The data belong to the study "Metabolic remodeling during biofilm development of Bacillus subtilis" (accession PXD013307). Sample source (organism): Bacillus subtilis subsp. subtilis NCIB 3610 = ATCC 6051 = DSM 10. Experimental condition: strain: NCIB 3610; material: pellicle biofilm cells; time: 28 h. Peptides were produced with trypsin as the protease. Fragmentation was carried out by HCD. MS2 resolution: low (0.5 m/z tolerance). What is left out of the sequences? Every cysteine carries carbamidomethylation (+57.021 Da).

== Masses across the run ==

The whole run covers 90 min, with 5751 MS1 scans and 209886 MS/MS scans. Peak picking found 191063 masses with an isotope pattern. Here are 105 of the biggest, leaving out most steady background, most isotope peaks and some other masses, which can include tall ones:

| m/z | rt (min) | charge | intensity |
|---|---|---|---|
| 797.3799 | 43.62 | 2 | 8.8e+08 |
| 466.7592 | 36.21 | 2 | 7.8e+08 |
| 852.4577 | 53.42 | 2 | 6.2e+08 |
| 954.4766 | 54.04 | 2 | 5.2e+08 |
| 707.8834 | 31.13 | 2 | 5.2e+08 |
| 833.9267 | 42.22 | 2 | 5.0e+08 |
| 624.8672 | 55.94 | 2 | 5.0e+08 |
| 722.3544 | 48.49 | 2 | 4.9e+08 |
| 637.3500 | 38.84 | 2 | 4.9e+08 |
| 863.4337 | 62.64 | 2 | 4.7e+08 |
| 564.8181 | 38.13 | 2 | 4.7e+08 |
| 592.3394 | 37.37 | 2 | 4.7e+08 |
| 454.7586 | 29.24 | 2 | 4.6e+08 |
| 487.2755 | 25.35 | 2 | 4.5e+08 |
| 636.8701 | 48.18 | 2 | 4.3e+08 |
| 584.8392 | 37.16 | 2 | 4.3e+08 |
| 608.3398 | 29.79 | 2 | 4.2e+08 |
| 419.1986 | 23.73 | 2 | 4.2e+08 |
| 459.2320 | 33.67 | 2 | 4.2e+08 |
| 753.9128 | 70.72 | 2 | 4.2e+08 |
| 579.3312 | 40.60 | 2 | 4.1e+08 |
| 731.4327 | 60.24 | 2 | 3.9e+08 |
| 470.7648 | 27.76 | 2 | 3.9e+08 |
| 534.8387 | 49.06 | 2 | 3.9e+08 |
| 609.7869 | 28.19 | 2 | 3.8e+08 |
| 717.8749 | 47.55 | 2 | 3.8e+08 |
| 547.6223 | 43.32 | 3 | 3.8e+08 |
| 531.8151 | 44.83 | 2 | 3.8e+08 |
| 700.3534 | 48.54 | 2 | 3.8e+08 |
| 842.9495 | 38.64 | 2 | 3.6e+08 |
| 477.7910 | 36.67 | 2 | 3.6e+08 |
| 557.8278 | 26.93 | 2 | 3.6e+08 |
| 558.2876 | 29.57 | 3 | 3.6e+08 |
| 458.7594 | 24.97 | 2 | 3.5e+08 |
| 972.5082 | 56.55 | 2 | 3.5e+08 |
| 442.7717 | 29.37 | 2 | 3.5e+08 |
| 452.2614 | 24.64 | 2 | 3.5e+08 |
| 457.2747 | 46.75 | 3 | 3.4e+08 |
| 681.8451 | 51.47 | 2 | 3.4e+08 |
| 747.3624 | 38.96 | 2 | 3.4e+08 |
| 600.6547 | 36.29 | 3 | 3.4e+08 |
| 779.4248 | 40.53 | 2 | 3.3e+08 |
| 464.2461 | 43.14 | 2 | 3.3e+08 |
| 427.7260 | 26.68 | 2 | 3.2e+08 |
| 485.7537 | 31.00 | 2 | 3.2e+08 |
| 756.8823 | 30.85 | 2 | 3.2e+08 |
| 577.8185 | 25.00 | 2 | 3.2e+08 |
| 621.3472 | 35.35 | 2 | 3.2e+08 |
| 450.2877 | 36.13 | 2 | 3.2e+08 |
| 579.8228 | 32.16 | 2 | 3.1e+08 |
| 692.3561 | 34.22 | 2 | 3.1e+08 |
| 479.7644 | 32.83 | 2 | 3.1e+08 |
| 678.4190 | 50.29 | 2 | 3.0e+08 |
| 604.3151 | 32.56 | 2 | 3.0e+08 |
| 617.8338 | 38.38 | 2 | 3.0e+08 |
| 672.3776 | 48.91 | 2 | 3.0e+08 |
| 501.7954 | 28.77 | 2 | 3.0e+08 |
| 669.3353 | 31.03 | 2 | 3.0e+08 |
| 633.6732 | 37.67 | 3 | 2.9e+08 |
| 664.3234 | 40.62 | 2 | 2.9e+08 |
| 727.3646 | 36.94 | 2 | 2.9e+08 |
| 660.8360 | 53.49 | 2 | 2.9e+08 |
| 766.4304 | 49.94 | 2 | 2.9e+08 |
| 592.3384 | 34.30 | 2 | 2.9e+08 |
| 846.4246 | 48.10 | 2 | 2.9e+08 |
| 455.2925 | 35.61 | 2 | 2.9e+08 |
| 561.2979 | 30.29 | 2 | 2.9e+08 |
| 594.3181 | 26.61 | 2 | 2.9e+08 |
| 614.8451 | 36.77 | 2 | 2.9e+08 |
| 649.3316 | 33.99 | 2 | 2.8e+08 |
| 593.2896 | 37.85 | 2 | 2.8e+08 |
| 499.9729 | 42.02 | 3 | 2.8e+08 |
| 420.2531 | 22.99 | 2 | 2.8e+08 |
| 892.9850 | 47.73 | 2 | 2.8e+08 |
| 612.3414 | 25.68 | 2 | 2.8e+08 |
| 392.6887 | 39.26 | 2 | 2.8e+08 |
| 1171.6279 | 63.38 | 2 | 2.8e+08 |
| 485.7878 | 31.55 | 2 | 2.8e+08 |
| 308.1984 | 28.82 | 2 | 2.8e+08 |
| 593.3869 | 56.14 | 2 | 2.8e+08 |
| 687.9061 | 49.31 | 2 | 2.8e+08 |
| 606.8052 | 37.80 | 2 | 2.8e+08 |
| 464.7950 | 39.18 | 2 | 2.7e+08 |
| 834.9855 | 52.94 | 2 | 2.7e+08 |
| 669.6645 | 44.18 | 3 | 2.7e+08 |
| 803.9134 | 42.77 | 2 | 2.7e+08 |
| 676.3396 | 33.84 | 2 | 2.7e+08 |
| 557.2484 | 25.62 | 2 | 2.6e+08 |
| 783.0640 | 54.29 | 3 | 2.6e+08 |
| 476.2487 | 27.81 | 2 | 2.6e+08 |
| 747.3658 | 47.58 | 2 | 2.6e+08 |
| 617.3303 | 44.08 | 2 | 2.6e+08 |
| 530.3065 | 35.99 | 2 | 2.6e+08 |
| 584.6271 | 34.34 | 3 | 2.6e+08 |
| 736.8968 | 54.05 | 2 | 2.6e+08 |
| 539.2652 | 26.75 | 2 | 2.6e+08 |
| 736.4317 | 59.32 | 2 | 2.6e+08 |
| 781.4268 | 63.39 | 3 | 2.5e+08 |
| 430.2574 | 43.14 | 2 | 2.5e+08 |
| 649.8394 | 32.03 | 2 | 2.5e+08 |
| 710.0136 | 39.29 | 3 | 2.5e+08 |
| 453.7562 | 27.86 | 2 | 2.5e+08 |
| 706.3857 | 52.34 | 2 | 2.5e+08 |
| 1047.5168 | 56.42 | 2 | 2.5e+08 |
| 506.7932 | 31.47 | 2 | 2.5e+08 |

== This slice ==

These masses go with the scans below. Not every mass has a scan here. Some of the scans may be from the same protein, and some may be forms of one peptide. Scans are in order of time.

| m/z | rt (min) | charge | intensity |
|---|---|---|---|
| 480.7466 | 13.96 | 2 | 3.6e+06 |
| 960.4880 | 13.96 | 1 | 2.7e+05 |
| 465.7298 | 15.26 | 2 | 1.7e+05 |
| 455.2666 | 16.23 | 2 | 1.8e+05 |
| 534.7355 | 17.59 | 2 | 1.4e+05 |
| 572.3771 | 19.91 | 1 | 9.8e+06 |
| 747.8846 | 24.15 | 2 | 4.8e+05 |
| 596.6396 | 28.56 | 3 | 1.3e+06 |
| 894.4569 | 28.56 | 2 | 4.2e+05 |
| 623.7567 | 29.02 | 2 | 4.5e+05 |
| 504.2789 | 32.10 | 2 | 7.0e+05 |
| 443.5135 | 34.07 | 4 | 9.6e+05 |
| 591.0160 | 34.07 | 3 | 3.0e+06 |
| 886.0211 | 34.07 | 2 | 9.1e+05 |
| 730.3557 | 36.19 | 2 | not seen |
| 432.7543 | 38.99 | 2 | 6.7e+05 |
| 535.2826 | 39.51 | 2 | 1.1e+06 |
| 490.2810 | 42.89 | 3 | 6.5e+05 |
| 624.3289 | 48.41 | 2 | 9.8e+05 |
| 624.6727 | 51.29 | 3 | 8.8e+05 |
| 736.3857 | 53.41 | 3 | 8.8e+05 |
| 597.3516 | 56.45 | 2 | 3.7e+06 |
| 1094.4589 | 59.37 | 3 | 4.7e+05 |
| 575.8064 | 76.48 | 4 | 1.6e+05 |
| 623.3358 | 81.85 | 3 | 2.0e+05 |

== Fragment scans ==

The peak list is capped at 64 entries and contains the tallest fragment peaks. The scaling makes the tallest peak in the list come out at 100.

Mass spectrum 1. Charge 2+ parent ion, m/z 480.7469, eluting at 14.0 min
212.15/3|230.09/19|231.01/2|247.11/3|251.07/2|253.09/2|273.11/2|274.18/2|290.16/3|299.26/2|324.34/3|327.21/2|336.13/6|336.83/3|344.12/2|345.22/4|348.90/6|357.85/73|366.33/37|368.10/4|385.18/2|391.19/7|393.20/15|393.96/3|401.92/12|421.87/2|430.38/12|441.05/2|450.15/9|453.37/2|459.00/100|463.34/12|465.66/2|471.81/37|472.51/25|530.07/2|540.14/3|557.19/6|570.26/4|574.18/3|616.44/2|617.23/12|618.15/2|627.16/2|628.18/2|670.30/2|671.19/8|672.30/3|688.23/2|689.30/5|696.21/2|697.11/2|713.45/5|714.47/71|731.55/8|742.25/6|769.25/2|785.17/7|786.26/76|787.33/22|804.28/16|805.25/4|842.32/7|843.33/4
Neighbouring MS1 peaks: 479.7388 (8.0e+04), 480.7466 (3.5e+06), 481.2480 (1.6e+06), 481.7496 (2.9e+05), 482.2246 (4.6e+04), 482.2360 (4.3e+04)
Rank 1: TGAPSRTDR
Confidence in the match: 95%
Could also be: none found
Protein: Enolase (eno, P37869)
Fragment matches:
b3-H2O: 212.15
b3: 230.09
y2: 290.16
b4: 327.21
y6 2+: 366.33
y3: 391.19
y7 2+: 401.92
y8 2+: 430.38
precursor-H2O 2+: 471.81
b6: 570.26
y5-NH3: 617.23
y5-NH3 isotope: 618.15
b7: 671.19
b7 isotope: 672.30
y6-H2O: 713.45
y6: 731.55
b8-NH3: 769.25
b8: 786.26
b8 isotope: 787.33
y8-NH3: 842.32
y8-NH3 isotope: 843.33

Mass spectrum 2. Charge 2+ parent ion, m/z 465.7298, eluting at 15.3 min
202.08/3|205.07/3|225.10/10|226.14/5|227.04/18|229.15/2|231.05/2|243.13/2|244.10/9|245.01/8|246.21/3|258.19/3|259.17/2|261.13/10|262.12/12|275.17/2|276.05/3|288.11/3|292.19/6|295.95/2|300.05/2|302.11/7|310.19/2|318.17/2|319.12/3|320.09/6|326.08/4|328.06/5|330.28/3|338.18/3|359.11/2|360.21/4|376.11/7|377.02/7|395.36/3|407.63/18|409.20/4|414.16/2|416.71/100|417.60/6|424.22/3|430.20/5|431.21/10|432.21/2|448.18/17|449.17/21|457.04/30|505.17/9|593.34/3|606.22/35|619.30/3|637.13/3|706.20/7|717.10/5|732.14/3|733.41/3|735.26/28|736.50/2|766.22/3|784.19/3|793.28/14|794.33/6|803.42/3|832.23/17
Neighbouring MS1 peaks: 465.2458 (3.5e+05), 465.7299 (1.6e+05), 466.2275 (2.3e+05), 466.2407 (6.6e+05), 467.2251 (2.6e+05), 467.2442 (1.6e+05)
Rank 1: HSLSETEK
Confidence in the match: 99%
Could also be: none found
Protein: Oxygen-independent coproporphyrinogen-III oxidase-like protein HemZ (hemZ, Q796V8)
Fragment matches:
b2: 225.10
y2: 276.05
a3: 310.19
b3-H2O: 320.09
b3: 338.18
y3-H2O: 359.11
y3: 377.02
precursor-H2O 2+: 457.04
b6-H2O: 637.13
y6: 706.20
b7-H2O: 766.22
b7: 784.19
y7: 793.28
y7 isotope: 794.33

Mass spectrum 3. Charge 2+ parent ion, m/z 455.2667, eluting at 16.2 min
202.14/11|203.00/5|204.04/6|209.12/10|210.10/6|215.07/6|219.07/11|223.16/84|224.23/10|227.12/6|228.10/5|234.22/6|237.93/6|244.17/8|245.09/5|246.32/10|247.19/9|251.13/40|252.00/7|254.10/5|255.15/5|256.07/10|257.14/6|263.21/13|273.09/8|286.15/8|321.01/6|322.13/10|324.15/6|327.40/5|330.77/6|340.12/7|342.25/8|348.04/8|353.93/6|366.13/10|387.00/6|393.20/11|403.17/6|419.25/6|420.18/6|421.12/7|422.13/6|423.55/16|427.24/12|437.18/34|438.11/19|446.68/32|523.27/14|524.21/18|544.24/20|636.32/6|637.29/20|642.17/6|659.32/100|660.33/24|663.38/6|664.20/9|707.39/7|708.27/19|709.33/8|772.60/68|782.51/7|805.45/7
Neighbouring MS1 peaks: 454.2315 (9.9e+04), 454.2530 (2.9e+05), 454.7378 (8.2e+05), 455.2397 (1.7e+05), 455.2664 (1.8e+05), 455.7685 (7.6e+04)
Rank 1: HIDQIKR
Confidence in the match: 80%
Could also be: none of these (20%)
Protein: Uncharacterized protein YmfK (ymfK, O31769), if the peptide is right
Fragment matches:
a2: 223.16
b2: 251.13
y2-NH3: 286.15
b3-H2O: 348.04
b3: 366.13
precursor-H2O 2+: 446.68
y4: 544.24
y5: 659.32
y5 isotope: 660.33
a6: 707.39
y6: 772.60

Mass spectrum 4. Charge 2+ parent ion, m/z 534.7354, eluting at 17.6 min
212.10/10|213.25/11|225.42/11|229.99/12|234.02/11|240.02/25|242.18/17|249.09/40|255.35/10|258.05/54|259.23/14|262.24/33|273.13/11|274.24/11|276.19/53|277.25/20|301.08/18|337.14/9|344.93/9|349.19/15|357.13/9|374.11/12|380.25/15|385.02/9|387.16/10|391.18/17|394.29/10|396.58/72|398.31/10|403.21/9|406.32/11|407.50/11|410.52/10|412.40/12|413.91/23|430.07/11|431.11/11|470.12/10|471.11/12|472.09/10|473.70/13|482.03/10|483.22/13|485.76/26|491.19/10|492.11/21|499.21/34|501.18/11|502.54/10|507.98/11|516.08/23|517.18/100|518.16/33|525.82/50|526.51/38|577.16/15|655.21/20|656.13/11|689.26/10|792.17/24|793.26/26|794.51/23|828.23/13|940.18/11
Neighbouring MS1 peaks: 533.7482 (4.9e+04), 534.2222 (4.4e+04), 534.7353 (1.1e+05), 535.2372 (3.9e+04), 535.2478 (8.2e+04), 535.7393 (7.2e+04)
Rank 1: FEHYTDEK
Confidence in the match: 99%
Could also be: none found
Protein: Oxygen-independent coproporphyrinogen-III oxidase-like protein HemZ (hemZ, Q796V8)
Fragment matches:
a2: 249.09
y2: 276.19
y3-NH3: 374.11
y3: 391.18
y6 2+: 396.58
b3: 413.91
y4: 492.11
precursor-H2O 2+: 525.82
precursor-NH3 2+: 526.51
b4: 577.16
y5: 655.21
y5 isotope: 656.13
y6: 792.17
b6: 793.26

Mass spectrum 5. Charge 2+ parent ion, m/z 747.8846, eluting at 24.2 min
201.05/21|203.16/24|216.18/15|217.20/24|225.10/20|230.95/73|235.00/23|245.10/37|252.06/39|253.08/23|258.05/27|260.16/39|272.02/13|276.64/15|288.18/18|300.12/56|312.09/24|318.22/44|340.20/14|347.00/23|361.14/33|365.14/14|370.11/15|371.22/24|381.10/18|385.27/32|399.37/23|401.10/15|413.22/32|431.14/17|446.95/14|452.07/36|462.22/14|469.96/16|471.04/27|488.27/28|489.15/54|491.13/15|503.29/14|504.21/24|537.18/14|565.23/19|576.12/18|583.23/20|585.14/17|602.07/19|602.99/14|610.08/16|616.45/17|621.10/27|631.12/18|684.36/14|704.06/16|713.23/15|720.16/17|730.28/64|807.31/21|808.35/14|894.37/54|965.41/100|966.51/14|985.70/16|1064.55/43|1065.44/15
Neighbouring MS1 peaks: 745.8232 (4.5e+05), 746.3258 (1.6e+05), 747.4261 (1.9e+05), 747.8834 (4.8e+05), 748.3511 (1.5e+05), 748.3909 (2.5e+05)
Rank 1: TESIVASSVCASKR
Confidence in the match: 99%
Could also be: none found
Protein: Uncharacterized protein YmfK (ymfK, O31769)
Fragment matches:
a2: 203.16
b2: 230.95
b3-H2O: 300.12
b3: 318.22
b4-H2O: 413.22
b4: 431.14
b6-H2O: 583.23
y5: 621.10
y6: 720.16
y7: 807.31
y7 isotope: 808.35
y8: 894.37
y9: 965.41
y9 isotope: 966.51
y10: 1064.55
y10 isotope: 1065.44

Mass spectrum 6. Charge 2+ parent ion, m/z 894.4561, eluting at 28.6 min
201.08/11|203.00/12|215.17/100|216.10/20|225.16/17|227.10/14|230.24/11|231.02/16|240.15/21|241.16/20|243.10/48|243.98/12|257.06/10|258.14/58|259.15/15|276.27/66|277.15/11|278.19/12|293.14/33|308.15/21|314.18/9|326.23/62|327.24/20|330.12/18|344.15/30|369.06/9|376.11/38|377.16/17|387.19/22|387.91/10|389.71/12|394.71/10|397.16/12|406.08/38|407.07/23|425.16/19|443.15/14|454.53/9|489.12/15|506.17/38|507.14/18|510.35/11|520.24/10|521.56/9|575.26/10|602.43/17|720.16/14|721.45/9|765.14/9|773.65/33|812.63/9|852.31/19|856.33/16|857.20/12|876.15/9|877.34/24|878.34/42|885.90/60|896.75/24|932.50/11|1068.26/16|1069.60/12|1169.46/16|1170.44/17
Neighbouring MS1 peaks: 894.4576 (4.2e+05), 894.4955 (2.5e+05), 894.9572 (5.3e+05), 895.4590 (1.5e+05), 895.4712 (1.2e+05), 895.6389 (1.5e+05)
Rank 1: EITVEAGRPDTITEEK
Confidence in the match: 99%
Could also be: none found
Protein: Oxygen-independent coproporphyrinogen-III oxidase-like protein HemZ (hemZ, Q796V8)
Fragment matches:
a2: 215.17
b2-H2O: 225.16
b2: 243.10
y2: 276.27
b3-H2O: 326.23
b3: 344.15
y3-H2O: 387.19
b4-H2O: 425.16
b4: 443.15
y4-NH3: 489.12
y4: 506.17
y6: 720.16
y14 2+: 773.65
b8: 856.33
precursor-H2O 2+: 885.90
y8: 932.50
b11: 1169.46

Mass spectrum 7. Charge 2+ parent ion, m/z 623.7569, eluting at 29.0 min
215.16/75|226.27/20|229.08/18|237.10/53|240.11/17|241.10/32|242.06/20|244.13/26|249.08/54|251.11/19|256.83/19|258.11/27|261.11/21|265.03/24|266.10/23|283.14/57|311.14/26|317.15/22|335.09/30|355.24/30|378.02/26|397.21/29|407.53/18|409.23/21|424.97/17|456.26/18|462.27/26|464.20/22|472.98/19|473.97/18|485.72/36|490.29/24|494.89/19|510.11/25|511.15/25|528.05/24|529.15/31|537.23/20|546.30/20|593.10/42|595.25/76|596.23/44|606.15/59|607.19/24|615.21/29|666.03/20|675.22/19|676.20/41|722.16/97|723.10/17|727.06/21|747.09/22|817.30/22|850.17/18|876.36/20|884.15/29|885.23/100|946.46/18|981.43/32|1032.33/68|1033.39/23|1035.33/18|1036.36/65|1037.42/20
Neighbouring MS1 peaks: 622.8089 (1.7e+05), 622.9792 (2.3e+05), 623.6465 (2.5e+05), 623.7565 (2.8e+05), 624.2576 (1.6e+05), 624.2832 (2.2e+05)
Rank 1: DVFYEEECR
Confidence in the match: 99%
Could also be: none found
Protein: Dihydroorotate dehydrogenase B (NAD(+)), electron transfer subunit (pyrK, P25983)
Fragment matches:
b2: 215.16
y2-H2O: 317.15
y2: 335.09
y3: 464.20
y4: 593.10
y5: 722.16
y5 isotope: 723.10
y6: 885.23
y7: 1032.33
y7 isotope: 1033.39

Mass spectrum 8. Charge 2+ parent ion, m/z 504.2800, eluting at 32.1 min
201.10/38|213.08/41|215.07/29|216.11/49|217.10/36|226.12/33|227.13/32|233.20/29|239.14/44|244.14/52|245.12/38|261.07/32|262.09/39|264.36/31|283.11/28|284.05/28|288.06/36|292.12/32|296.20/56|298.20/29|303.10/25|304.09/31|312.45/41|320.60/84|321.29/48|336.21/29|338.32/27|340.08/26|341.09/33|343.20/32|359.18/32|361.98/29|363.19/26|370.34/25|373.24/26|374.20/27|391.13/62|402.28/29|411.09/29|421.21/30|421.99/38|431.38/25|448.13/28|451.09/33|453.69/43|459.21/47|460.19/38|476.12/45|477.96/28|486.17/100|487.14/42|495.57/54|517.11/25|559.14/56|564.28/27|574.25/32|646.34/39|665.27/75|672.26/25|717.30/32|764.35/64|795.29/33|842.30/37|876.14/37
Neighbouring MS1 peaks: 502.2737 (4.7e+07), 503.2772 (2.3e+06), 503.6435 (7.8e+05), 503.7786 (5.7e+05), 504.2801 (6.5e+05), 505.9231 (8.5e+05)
Rank 1: NEVTIIYR
Confidence in the match: 65%
Could also be: none of these (35%)
Protein: Dihydroorotate dehydrogenase B (NAD(+)), electron transfer subunit (pyrK, P25983), if the peptide is right
Fragment matches:
a2: 216.11
b2: 244.14
y2: 338.32
b3: 343.20
y3: 451.09
precursor-H2O 2+: 495.57
y4: 564.28
y5: 665.27
y6: 764.35

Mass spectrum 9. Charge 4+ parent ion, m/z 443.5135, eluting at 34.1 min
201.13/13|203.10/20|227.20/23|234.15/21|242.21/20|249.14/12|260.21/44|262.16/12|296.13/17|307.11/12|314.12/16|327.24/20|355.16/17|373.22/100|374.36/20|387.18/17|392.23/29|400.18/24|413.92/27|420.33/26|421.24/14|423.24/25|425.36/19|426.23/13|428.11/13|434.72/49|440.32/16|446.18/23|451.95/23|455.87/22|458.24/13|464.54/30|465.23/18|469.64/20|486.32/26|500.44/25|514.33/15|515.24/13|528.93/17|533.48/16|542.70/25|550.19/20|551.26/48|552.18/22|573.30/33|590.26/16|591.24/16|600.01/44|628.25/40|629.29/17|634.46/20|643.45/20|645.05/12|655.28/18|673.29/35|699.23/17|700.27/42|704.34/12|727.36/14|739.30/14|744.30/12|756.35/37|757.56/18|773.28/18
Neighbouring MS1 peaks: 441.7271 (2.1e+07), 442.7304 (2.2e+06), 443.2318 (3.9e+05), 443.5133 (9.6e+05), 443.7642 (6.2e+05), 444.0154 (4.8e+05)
Rank 1: KLSEGIKN(+0.98)GVGNSILIK
Confidence in the match: 75%
Could also be: none of these (25%)
Protein: Enolase (eno, P37869), if the peptide is right
Fragment matches:
b2 or y2-H2O: 242.21
y2: 260.21
y3-H2O: 355.16
y3: 373.22
y3 isotope: 374.36
b4: 458.24
y4: 486.32
b10 2+: 514.33
y5: 573.30
b12 2+: 600.01
b6: 628.25
b6 isotope: 629.29
b13 2+: 643.45
b14 2+: 700.27
y7-NH3: 727.36
y7: 744.30
b7 or b15 2+: 756.35

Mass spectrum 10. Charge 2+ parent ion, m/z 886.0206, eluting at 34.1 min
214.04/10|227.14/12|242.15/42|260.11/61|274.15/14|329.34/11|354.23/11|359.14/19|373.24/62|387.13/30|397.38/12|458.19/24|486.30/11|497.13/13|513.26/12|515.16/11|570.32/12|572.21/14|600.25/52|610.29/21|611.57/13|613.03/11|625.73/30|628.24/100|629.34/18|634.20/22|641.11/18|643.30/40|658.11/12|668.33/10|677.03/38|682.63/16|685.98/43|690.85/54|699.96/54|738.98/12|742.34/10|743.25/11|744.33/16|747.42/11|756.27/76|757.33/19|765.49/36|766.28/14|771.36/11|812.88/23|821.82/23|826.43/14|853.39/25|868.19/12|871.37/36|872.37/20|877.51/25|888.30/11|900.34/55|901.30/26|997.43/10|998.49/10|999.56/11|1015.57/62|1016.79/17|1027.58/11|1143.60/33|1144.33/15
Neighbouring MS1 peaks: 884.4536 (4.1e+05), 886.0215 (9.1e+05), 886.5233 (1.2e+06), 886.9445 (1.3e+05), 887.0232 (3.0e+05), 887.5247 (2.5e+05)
Rank 1: KLSEGIKN(+0.98)GVGNSILIK
Confidence in the match: 98%
Could also be: none found
Protein: Enolase (eno, P37869)
Fragment matches:
a2: 214.04
b2: 242.15
y2: 260.11
y3: 373.24
b4: 458.19
y4: 486.30
b5-H2O: 497.13
b5: 515.16
b12 2+ or a6: 600.25
b6-H2O: 610.29
b6: 628.24
b6 isotope: 629.34
b13 2+: 643.30
b14 2+: 699.96
y7: 744.33
b7 or b15 2+: 756.27
y15 2+: 765.49
b16 2+ or y16-H2O 2+: 812.88
y8-NH3: 826.43
b8-H2O: 853.39
b8: 871.37
b8 isotope: 872.37
y9: 900.34
y9 isotope: 901.30
y10-NH3: 998.49
y10: 1015.57
b10: 1027.58
y11: 1143.60

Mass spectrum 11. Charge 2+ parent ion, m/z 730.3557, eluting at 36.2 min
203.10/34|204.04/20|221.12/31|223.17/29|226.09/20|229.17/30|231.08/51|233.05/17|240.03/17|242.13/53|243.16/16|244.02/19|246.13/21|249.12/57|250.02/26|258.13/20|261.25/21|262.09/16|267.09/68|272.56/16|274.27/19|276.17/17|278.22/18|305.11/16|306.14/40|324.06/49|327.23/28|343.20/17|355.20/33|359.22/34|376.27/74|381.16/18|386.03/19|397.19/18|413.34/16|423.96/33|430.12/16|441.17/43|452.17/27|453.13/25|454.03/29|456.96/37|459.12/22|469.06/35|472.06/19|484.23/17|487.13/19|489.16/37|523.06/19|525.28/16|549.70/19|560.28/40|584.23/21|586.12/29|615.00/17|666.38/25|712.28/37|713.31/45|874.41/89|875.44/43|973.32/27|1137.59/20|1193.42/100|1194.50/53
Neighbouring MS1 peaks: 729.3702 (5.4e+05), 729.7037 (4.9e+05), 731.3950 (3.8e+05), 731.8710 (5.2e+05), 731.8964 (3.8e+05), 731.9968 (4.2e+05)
Rank 1: EHGYVPYYLYR
Confidence in the match: 99%
Could also be: none found
Protein: Oxygen-independent coproporphyrinogen-III oxidase-like protein HemZ (hemZ, Q796V8)
Fragment matches:
b2-H2O: 249.12
b2: 267.09
b3-H2O: 306.14
b3: 324.06
a4: 459.12
b4-H2O: 469.06
b4: 487.13
b5: 586.12
y6: 874.41
y6 isotope: 875.44
y7: 973.32
y9: 1193.42
y9 isotope: 1194.50

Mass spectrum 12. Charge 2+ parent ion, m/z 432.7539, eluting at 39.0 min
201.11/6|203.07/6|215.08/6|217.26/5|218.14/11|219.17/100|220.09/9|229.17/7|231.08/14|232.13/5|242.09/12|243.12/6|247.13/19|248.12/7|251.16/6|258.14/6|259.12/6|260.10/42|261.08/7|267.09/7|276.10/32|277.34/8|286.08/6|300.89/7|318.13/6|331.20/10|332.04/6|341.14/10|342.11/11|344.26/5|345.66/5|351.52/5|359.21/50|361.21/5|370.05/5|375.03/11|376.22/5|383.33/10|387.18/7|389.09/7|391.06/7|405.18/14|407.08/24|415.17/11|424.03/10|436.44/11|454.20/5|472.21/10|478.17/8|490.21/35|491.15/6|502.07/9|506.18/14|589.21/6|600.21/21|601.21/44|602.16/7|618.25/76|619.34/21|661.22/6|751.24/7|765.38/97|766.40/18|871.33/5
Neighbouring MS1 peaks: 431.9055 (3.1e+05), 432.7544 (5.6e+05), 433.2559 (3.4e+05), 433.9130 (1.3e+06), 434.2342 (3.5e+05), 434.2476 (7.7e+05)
Rank 1: VFQMVLK
Confidence in the match: 99%
Could also be: none found
Protein: Dihydroorotate dehydrogenase B (NAD(+)), electron transfer subunit (pyrK, P25983)
Fragment matches:
a2: 219.17
b2-H2O: 229.17
y2-H2O: 242.09
b2: 247.13
y2: 260.10
y3-H2O: 341.14
y3-NH3: 342.11
y3: 359.21
b3: 375.03
y6 2+: 383.33
y4-H2O: 472.21
a4: 478.17
y4: 490.21
y4 isotope: 491.15
b4: 506.18
y5: 618.25
y5 isotope: 619.34
y6: 765.38
y6 isotope: 766.40

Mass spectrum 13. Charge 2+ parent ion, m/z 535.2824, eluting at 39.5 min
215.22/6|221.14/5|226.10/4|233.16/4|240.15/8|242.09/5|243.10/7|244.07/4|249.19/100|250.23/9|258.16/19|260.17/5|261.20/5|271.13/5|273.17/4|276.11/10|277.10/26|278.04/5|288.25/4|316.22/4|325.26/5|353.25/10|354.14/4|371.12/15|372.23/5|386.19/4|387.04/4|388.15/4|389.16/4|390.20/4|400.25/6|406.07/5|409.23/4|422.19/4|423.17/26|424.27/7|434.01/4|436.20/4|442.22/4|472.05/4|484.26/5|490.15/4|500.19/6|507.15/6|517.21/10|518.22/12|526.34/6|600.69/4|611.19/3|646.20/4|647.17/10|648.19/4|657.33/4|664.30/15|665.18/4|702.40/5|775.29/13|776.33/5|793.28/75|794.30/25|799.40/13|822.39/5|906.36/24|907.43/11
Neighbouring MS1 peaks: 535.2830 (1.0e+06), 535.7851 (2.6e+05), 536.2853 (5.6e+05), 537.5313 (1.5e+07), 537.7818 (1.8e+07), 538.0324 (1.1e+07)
Rank 1: YLEQIFEK
Confidence in the match: 99%
Could also be: none found
Protein: Oxygen-independent coproporphyrinogen-III oxidase-like protein HemZ (hemZ, Q796V8)
Fragment matches:
a2: 249.19
y2-H2O: 258.16
y2: 276.11
b2: 277.10
b3-H2O: 388.15
y3: 423.17
y3 isotope: 424.27
b4-NH3: 517.21
y4-H2O: 518.22
y5-H2O: 646.20
b5: 647.17
b5 isotope: 648.19
y5: 664.30
y5 isotope: 665.18
y6-H2O: 775.29
y6: 793.28
y7 or b7-NH3: 906.36

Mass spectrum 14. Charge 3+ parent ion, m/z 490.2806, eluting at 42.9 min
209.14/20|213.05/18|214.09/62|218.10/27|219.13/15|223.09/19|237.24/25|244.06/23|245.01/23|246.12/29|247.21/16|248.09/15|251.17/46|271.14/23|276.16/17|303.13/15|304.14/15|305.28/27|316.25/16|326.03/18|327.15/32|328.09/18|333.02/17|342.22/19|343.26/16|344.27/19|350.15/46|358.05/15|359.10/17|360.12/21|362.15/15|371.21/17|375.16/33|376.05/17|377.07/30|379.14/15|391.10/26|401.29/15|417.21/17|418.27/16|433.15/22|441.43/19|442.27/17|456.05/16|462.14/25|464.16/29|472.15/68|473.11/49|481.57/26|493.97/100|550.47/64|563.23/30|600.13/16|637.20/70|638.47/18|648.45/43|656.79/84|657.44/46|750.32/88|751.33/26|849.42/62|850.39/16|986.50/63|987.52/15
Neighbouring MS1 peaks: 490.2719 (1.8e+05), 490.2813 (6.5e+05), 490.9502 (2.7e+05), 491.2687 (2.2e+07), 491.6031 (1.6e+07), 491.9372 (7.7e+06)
Rank 1: GVNVIHVLGFQSAK
Confidence in the match: 99%
Could also be: none found
Protein: Dihydroorotate dehydrogenase B (NAD(+)), electron transfer subunit (pyrK, P25983)
Fragment matches:
y2: 218.10
b3: 271.14
y3: 305.28
b7 2+: 360.12
y4: 433.15
y9 2+: 493.97
y10 2+: 550.47
y5-NH3: 563.23
y11 2+: 600.13
y6: 637.20
y12 2+: 656.79
y7: 750.32
y7 isotope: 751.33
y8: 849.42
y8 isotope: 850.39
y9: 986.50
y9 isotope: 987.52

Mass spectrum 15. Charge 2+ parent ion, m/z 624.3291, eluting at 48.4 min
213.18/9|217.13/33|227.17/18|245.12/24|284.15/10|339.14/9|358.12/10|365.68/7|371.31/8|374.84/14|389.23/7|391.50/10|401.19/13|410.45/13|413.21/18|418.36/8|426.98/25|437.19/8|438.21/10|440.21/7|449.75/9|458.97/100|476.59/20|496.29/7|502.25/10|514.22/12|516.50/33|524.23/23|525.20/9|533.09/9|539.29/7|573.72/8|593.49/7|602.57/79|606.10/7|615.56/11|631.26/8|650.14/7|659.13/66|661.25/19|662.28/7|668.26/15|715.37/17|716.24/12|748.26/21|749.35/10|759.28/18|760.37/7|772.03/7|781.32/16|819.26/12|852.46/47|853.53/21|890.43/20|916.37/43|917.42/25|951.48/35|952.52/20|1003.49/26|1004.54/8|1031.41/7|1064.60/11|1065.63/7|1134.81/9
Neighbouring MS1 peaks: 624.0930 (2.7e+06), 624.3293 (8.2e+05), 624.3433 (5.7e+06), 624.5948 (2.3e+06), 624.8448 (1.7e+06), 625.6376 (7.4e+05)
Rank 1: IMLMQEIVDR
Confidence in the match: 90%
Could also be: none found
Protein: Oxygen-independent coproporphyrinogen-III oxidase-like protein HemZ (hemZ, Q796V8)
Fragment matches:
a2: 217.13
b2-H2O: 227.17
b2: 245.12
b3: 358.12
y6-H2O 2+ or y3-H2O: 371.31
y3: 389.23
y4: 502.25
precursor-H2O 2+: 615.56
y5: 631.26
y6: 759.28
y6 isotope: 760.37
y7: 890.43
y8: 1003.49
y8 isotope: 1004.54

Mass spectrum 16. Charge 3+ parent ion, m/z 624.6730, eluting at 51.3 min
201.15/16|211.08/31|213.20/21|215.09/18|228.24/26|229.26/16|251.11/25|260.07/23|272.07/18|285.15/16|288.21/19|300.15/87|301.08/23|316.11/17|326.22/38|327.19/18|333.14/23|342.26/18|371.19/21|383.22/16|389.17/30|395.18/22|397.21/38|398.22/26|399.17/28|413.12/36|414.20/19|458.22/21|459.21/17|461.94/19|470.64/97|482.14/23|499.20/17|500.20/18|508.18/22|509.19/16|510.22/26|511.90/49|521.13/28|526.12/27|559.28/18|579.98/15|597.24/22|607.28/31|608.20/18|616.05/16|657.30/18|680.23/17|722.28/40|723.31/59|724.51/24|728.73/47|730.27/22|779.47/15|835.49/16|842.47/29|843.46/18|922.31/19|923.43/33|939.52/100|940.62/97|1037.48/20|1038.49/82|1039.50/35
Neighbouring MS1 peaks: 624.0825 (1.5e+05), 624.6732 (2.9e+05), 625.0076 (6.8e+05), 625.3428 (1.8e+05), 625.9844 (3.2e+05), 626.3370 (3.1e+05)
Rank 1: GELVQGFTTPGQFLHLK
Confidence in the match: 99%
Could also be: none found
Protein: Dihydroorotate dehydrogenase B (NAD(+)), electron transfer subunit (pyrK, P25983)
Fragment matches:
y2: 260.07
a3: 272.07
b3: 300.15
a4: 371.19
y3: 397.21
b4: 399.17
b9-H2O 2+: 458.22
y8 2+: 470.64
y4 or b5-NH3: 510.22
y5: 657.30
y7: 842.47
y8: 939.52

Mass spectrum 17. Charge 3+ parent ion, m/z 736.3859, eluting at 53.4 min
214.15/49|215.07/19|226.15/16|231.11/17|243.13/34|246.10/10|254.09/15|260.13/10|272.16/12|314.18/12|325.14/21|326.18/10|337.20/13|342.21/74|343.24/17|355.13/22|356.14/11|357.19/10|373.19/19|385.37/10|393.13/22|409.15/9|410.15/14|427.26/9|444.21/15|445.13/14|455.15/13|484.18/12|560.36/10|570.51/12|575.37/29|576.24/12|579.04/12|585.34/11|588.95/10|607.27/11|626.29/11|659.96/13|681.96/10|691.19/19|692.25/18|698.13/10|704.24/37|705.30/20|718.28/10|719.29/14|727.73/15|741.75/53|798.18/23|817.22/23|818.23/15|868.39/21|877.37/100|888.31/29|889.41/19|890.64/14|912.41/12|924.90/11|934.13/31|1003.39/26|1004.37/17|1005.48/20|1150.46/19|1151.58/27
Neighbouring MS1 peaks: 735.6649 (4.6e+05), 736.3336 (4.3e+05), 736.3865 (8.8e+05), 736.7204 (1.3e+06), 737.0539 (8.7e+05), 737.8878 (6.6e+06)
Rank 1: VNQIGTLTETFDAIEMAK(+70.04)R
Confidence in the match: 70%
Could also be: none of these (30%)
Protein: Enolase (eno, P37869), if the peptide is right
Fragment matches:
b2: 214.15
b3: 342.21
y2-H2O: 355.13
y2: 373.19
y6 2+: 409.15
y3: 444.21
b4: 455.15
y4: 575.37
y4 isotope: 576.24
y10 2+: 626.29
y11 2+: 691.19
y5: 704.24
y5 isotope: 705.30
y12 2+: 741.75
y13 2+: 798.18
y6 or b15 2+: 817.22
y15 2+: 877.37
y7: 888.31
y7 isotope: 889.41
y8: 1003.39
y8 isotope: 1004.37
y9: 1150.46

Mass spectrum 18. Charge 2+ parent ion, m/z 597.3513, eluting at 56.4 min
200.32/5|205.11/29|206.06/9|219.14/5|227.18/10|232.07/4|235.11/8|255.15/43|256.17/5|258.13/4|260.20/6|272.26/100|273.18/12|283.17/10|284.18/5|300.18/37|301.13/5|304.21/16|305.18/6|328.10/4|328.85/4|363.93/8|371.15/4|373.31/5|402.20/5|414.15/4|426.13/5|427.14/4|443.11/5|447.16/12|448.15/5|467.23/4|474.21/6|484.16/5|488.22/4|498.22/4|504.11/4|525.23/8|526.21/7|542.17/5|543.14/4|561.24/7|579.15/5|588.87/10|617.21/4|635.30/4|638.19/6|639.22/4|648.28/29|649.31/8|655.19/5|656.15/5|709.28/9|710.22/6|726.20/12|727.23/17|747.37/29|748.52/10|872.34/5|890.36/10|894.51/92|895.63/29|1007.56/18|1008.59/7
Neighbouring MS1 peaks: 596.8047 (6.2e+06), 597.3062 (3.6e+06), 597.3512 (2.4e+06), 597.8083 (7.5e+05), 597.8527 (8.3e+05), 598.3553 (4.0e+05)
Rank 1: WLFVSSTLLK
Confidence in the match: 99%
Could also be: none found
Protein: Uncharacterized protein YmfK (ymfK, O31769)
Fragment matches:
y2: 260.20
a2 or y5-H2O 2+: 272.26
b2: 300.18
y3: 373.31
b3: 447.16
b3 isotope: 448.15
y4: 474.21
y5: 561.24
y6: 648.28
y6 isotope: 649.31
y7: 747.37
y7 isotope: 748.52
y8: 894.51
y8 isotope: 895.63
y9: 1007.56
y9 isotope: 1008.59

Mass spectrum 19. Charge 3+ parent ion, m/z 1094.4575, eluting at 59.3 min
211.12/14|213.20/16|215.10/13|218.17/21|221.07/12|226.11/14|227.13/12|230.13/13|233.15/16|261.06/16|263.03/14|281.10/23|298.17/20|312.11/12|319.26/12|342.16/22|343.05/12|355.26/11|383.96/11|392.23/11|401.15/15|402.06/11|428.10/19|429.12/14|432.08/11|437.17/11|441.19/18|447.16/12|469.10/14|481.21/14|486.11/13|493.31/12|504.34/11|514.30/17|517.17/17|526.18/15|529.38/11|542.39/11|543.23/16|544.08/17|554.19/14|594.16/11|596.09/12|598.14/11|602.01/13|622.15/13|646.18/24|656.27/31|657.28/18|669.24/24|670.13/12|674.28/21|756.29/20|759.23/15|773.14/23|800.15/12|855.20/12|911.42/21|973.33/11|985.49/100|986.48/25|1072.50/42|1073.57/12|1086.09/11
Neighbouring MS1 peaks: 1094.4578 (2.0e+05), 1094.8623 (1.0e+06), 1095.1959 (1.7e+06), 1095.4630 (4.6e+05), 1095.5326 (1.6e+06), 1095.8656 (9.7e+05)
Rank 1: NDPDEVITYEHAEEPQMFDQSGFSSFDF
Confidence in the match: 90%
Could also be: none found
Protein: Uncharacterized protein YmfK (ymfK, O31769)
Fragment matches:
b2: 230.13
y2: 281.10
y3: 428.10
b5-NH3: 554.19

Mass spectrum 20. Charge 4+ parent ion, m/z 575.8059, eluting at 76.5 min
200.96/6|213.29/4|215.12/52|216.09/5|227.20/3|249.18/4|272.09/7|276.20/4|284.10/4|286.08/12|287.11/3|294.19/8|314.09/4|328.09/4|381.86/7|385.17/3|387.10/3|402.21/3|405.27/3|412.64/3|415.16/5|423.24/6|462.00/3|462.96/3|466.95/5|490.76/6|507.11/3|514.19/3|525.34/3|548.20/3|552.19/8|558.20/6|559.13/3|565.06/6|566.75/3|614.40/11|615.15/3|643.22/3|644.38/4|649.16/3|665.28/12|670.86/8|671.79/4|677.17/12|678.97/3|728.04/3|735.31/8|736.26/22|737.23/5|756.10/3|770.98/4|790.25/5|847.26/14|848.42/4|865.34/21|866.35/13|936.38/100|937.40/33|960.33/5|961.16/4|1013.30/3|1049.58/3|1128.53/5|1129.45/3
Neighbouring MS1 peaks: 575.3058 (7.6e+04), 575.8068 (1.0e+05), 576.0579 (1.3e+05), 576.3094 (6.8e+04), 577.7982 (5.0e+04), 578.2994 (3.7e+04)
Rank 1: FERDELGLLVDFMAELFKK
Confidence in the match: 99%
Could also be: none found
Protein: Uncharacterized protein YmfK (ymfK, O31769)
Fragment matches:
b4: 548.20
y10 2+: 614.40
b11 2+: 644.38
y11 2+: 670.86
b5: 677.17
y6: 735.31
b6: 790.25
b7: 847.26
y7: 866.35
b8: 960.33
b8 isotope: 961.16
y9: 1128.53
y9 isotope: 1129.45

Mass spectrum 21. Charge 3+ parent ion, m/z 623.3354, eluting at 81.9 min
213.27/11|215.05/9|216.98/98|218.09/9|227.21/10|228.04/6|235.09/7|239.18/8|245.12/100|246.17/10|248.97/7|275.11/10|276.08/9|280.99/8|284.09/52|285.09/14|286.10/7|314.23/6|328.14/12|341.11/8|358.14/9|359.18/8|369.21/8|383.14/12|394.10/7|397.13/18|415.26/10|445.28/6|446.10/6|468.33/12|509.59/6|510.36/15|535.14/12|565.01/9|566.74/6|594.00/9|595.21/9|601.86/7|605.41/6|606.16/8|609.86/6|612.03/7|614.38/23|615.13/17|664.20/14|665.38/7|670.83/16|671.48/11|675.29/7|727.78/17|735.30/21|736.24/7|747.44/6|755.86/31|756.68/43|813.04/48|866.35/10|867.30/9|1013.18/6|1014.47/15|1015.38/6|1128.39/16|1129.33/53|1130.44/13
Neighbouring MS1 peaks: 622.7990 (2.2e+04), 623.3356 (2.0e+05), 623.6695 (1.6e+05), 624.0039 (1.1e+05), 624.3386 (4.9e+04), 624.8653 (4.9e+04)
Against scan 20, this peptide measures about 432.21 Da lighter. Recurring here: scan 20's y6, y7, y9, y10 2+ and y11 2+. Moved by the same mass: scan 20's b6 to 358.14 (b3 here).
Rank 1: DELGLLVDFMAELFKK
Confidence in the match: 99%
Could also be: none found
Protein: Uncharacterized protein YmfK (ymfK, O31769)
Fragment matches:
a2: 216.98
y2: 275.11
b3: 358.14
y4: 535.14
y9 2+: 565.01
y10 2+: 614.38
y5: 664.20
y5 isotope: 665.38
y11 2+: 670.83
y12 2+: 727.78
y6: 735.30
y6 isotope: 736.24
y13 2+: 755.86
y7: 866.35
y9: 1128.39

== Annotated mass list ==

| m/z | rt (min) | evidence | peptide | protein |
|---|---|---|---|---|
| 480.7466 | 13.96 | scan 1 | TGAPSRTDR | eno |
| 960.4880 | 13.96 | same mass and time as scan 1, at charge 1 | TGAPSRTDR | eno |
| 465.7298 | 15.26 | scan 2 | HSLSETEK | hemZ |
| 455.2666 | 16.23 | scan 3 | HIDQIKR (uncertain) | ymfK, if the peptide is right |
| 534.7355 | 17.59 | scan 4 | FEHYTDEK | hemZ |
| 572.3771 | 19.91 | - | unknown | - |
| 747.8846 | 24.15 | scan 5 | TESIVASSVCASKR | ymfK |
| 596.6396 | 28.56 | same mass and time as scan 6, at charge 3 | EITVEAGRPDTITEEK | hemZ |
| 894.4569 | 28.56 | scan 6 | EITVEAGRPDTITEEK | hemZ |
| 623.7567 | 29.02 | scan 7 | DVFYEEECR | pyrK |
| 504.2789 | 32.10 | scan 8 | NEVTIIYR (uncertain) | pyrK, if the peptide is right |
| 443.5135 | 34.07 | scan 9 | KLSEGIKN(+0.98)GVGNSILIK (uncertain) | eno, if the peptide is right |
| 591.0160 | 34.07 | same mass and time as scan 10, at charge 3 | KLSEGIKN(+0.98)GVGNSILIK | eno |
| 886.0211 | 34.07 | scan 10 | KLSEGIKN(+0.98)GVGNSILIK | eno |
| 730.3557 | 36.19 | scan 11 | EHGYVPYYLYR | hemZ |
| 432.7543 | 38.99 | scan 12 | VFQMVLK | pyrK |
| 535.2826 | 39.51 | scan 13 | YLEQIFEK | hemZ |
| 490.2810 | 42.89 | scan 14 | GVNVIHVLGFQSAK | pyrK |
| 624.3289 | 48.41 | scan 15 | IMLMQEIVDR | hemZ |
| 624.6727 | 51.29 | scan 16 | GELVQGFTTPGQFLHLK | pyrK |
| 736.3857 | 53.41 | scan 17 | VNQIGTLTETFDAIEMAK(+70.04)R (uncertain) | eno, if the peptide is right |
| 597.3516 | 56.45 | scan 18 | WLFVSSTLLK | ymfK |
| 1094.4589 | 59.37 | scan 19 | NDPDEVITYEHAEEPQMFDQSGFSSFDF | ymfK |
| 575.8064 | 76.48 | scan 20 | FERDELGLLVDFMAELFKK | ymfK |
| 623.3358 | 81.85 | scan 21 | DELGLLVDFMAELFKK | ymfK |

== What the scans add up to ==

- Scans 1 and 10: 2 peptides of Enolase (eno, P37869). These scans cover residues 323-339 and 391-399 of its 430 residues. Scans 9 and 17 may belong here too.
- Scans 2, 4, 6, 11, 13 and 15: 6 peptides of Oxygen-independent coproporphyrinogen-III oxidase-like protein HemZ (hemZ, Q796V8). These scans cover residues 147-156, 263-278, 347-354, 401-411, 479-486 and 489-496 of its 501 residues.
- Scans 5, 18, 19, 20 and 21: 5 peptides of Uncharacterized protein YmfK (ymfK, O31769). These scans cover residues 110-128, 145-168 and 242-269 of its 269 residues. Scan 3 may belong here too.
- Scans 7, 12, 14 and 16: 4 peptides of Dihydroorotate dehydrogenase B (NAD(+)), electron transfer subunit (pyrK, P25983). These scans cover residues 18-41 and 133-155 of its 256 residues. Scan 8 may belong here too.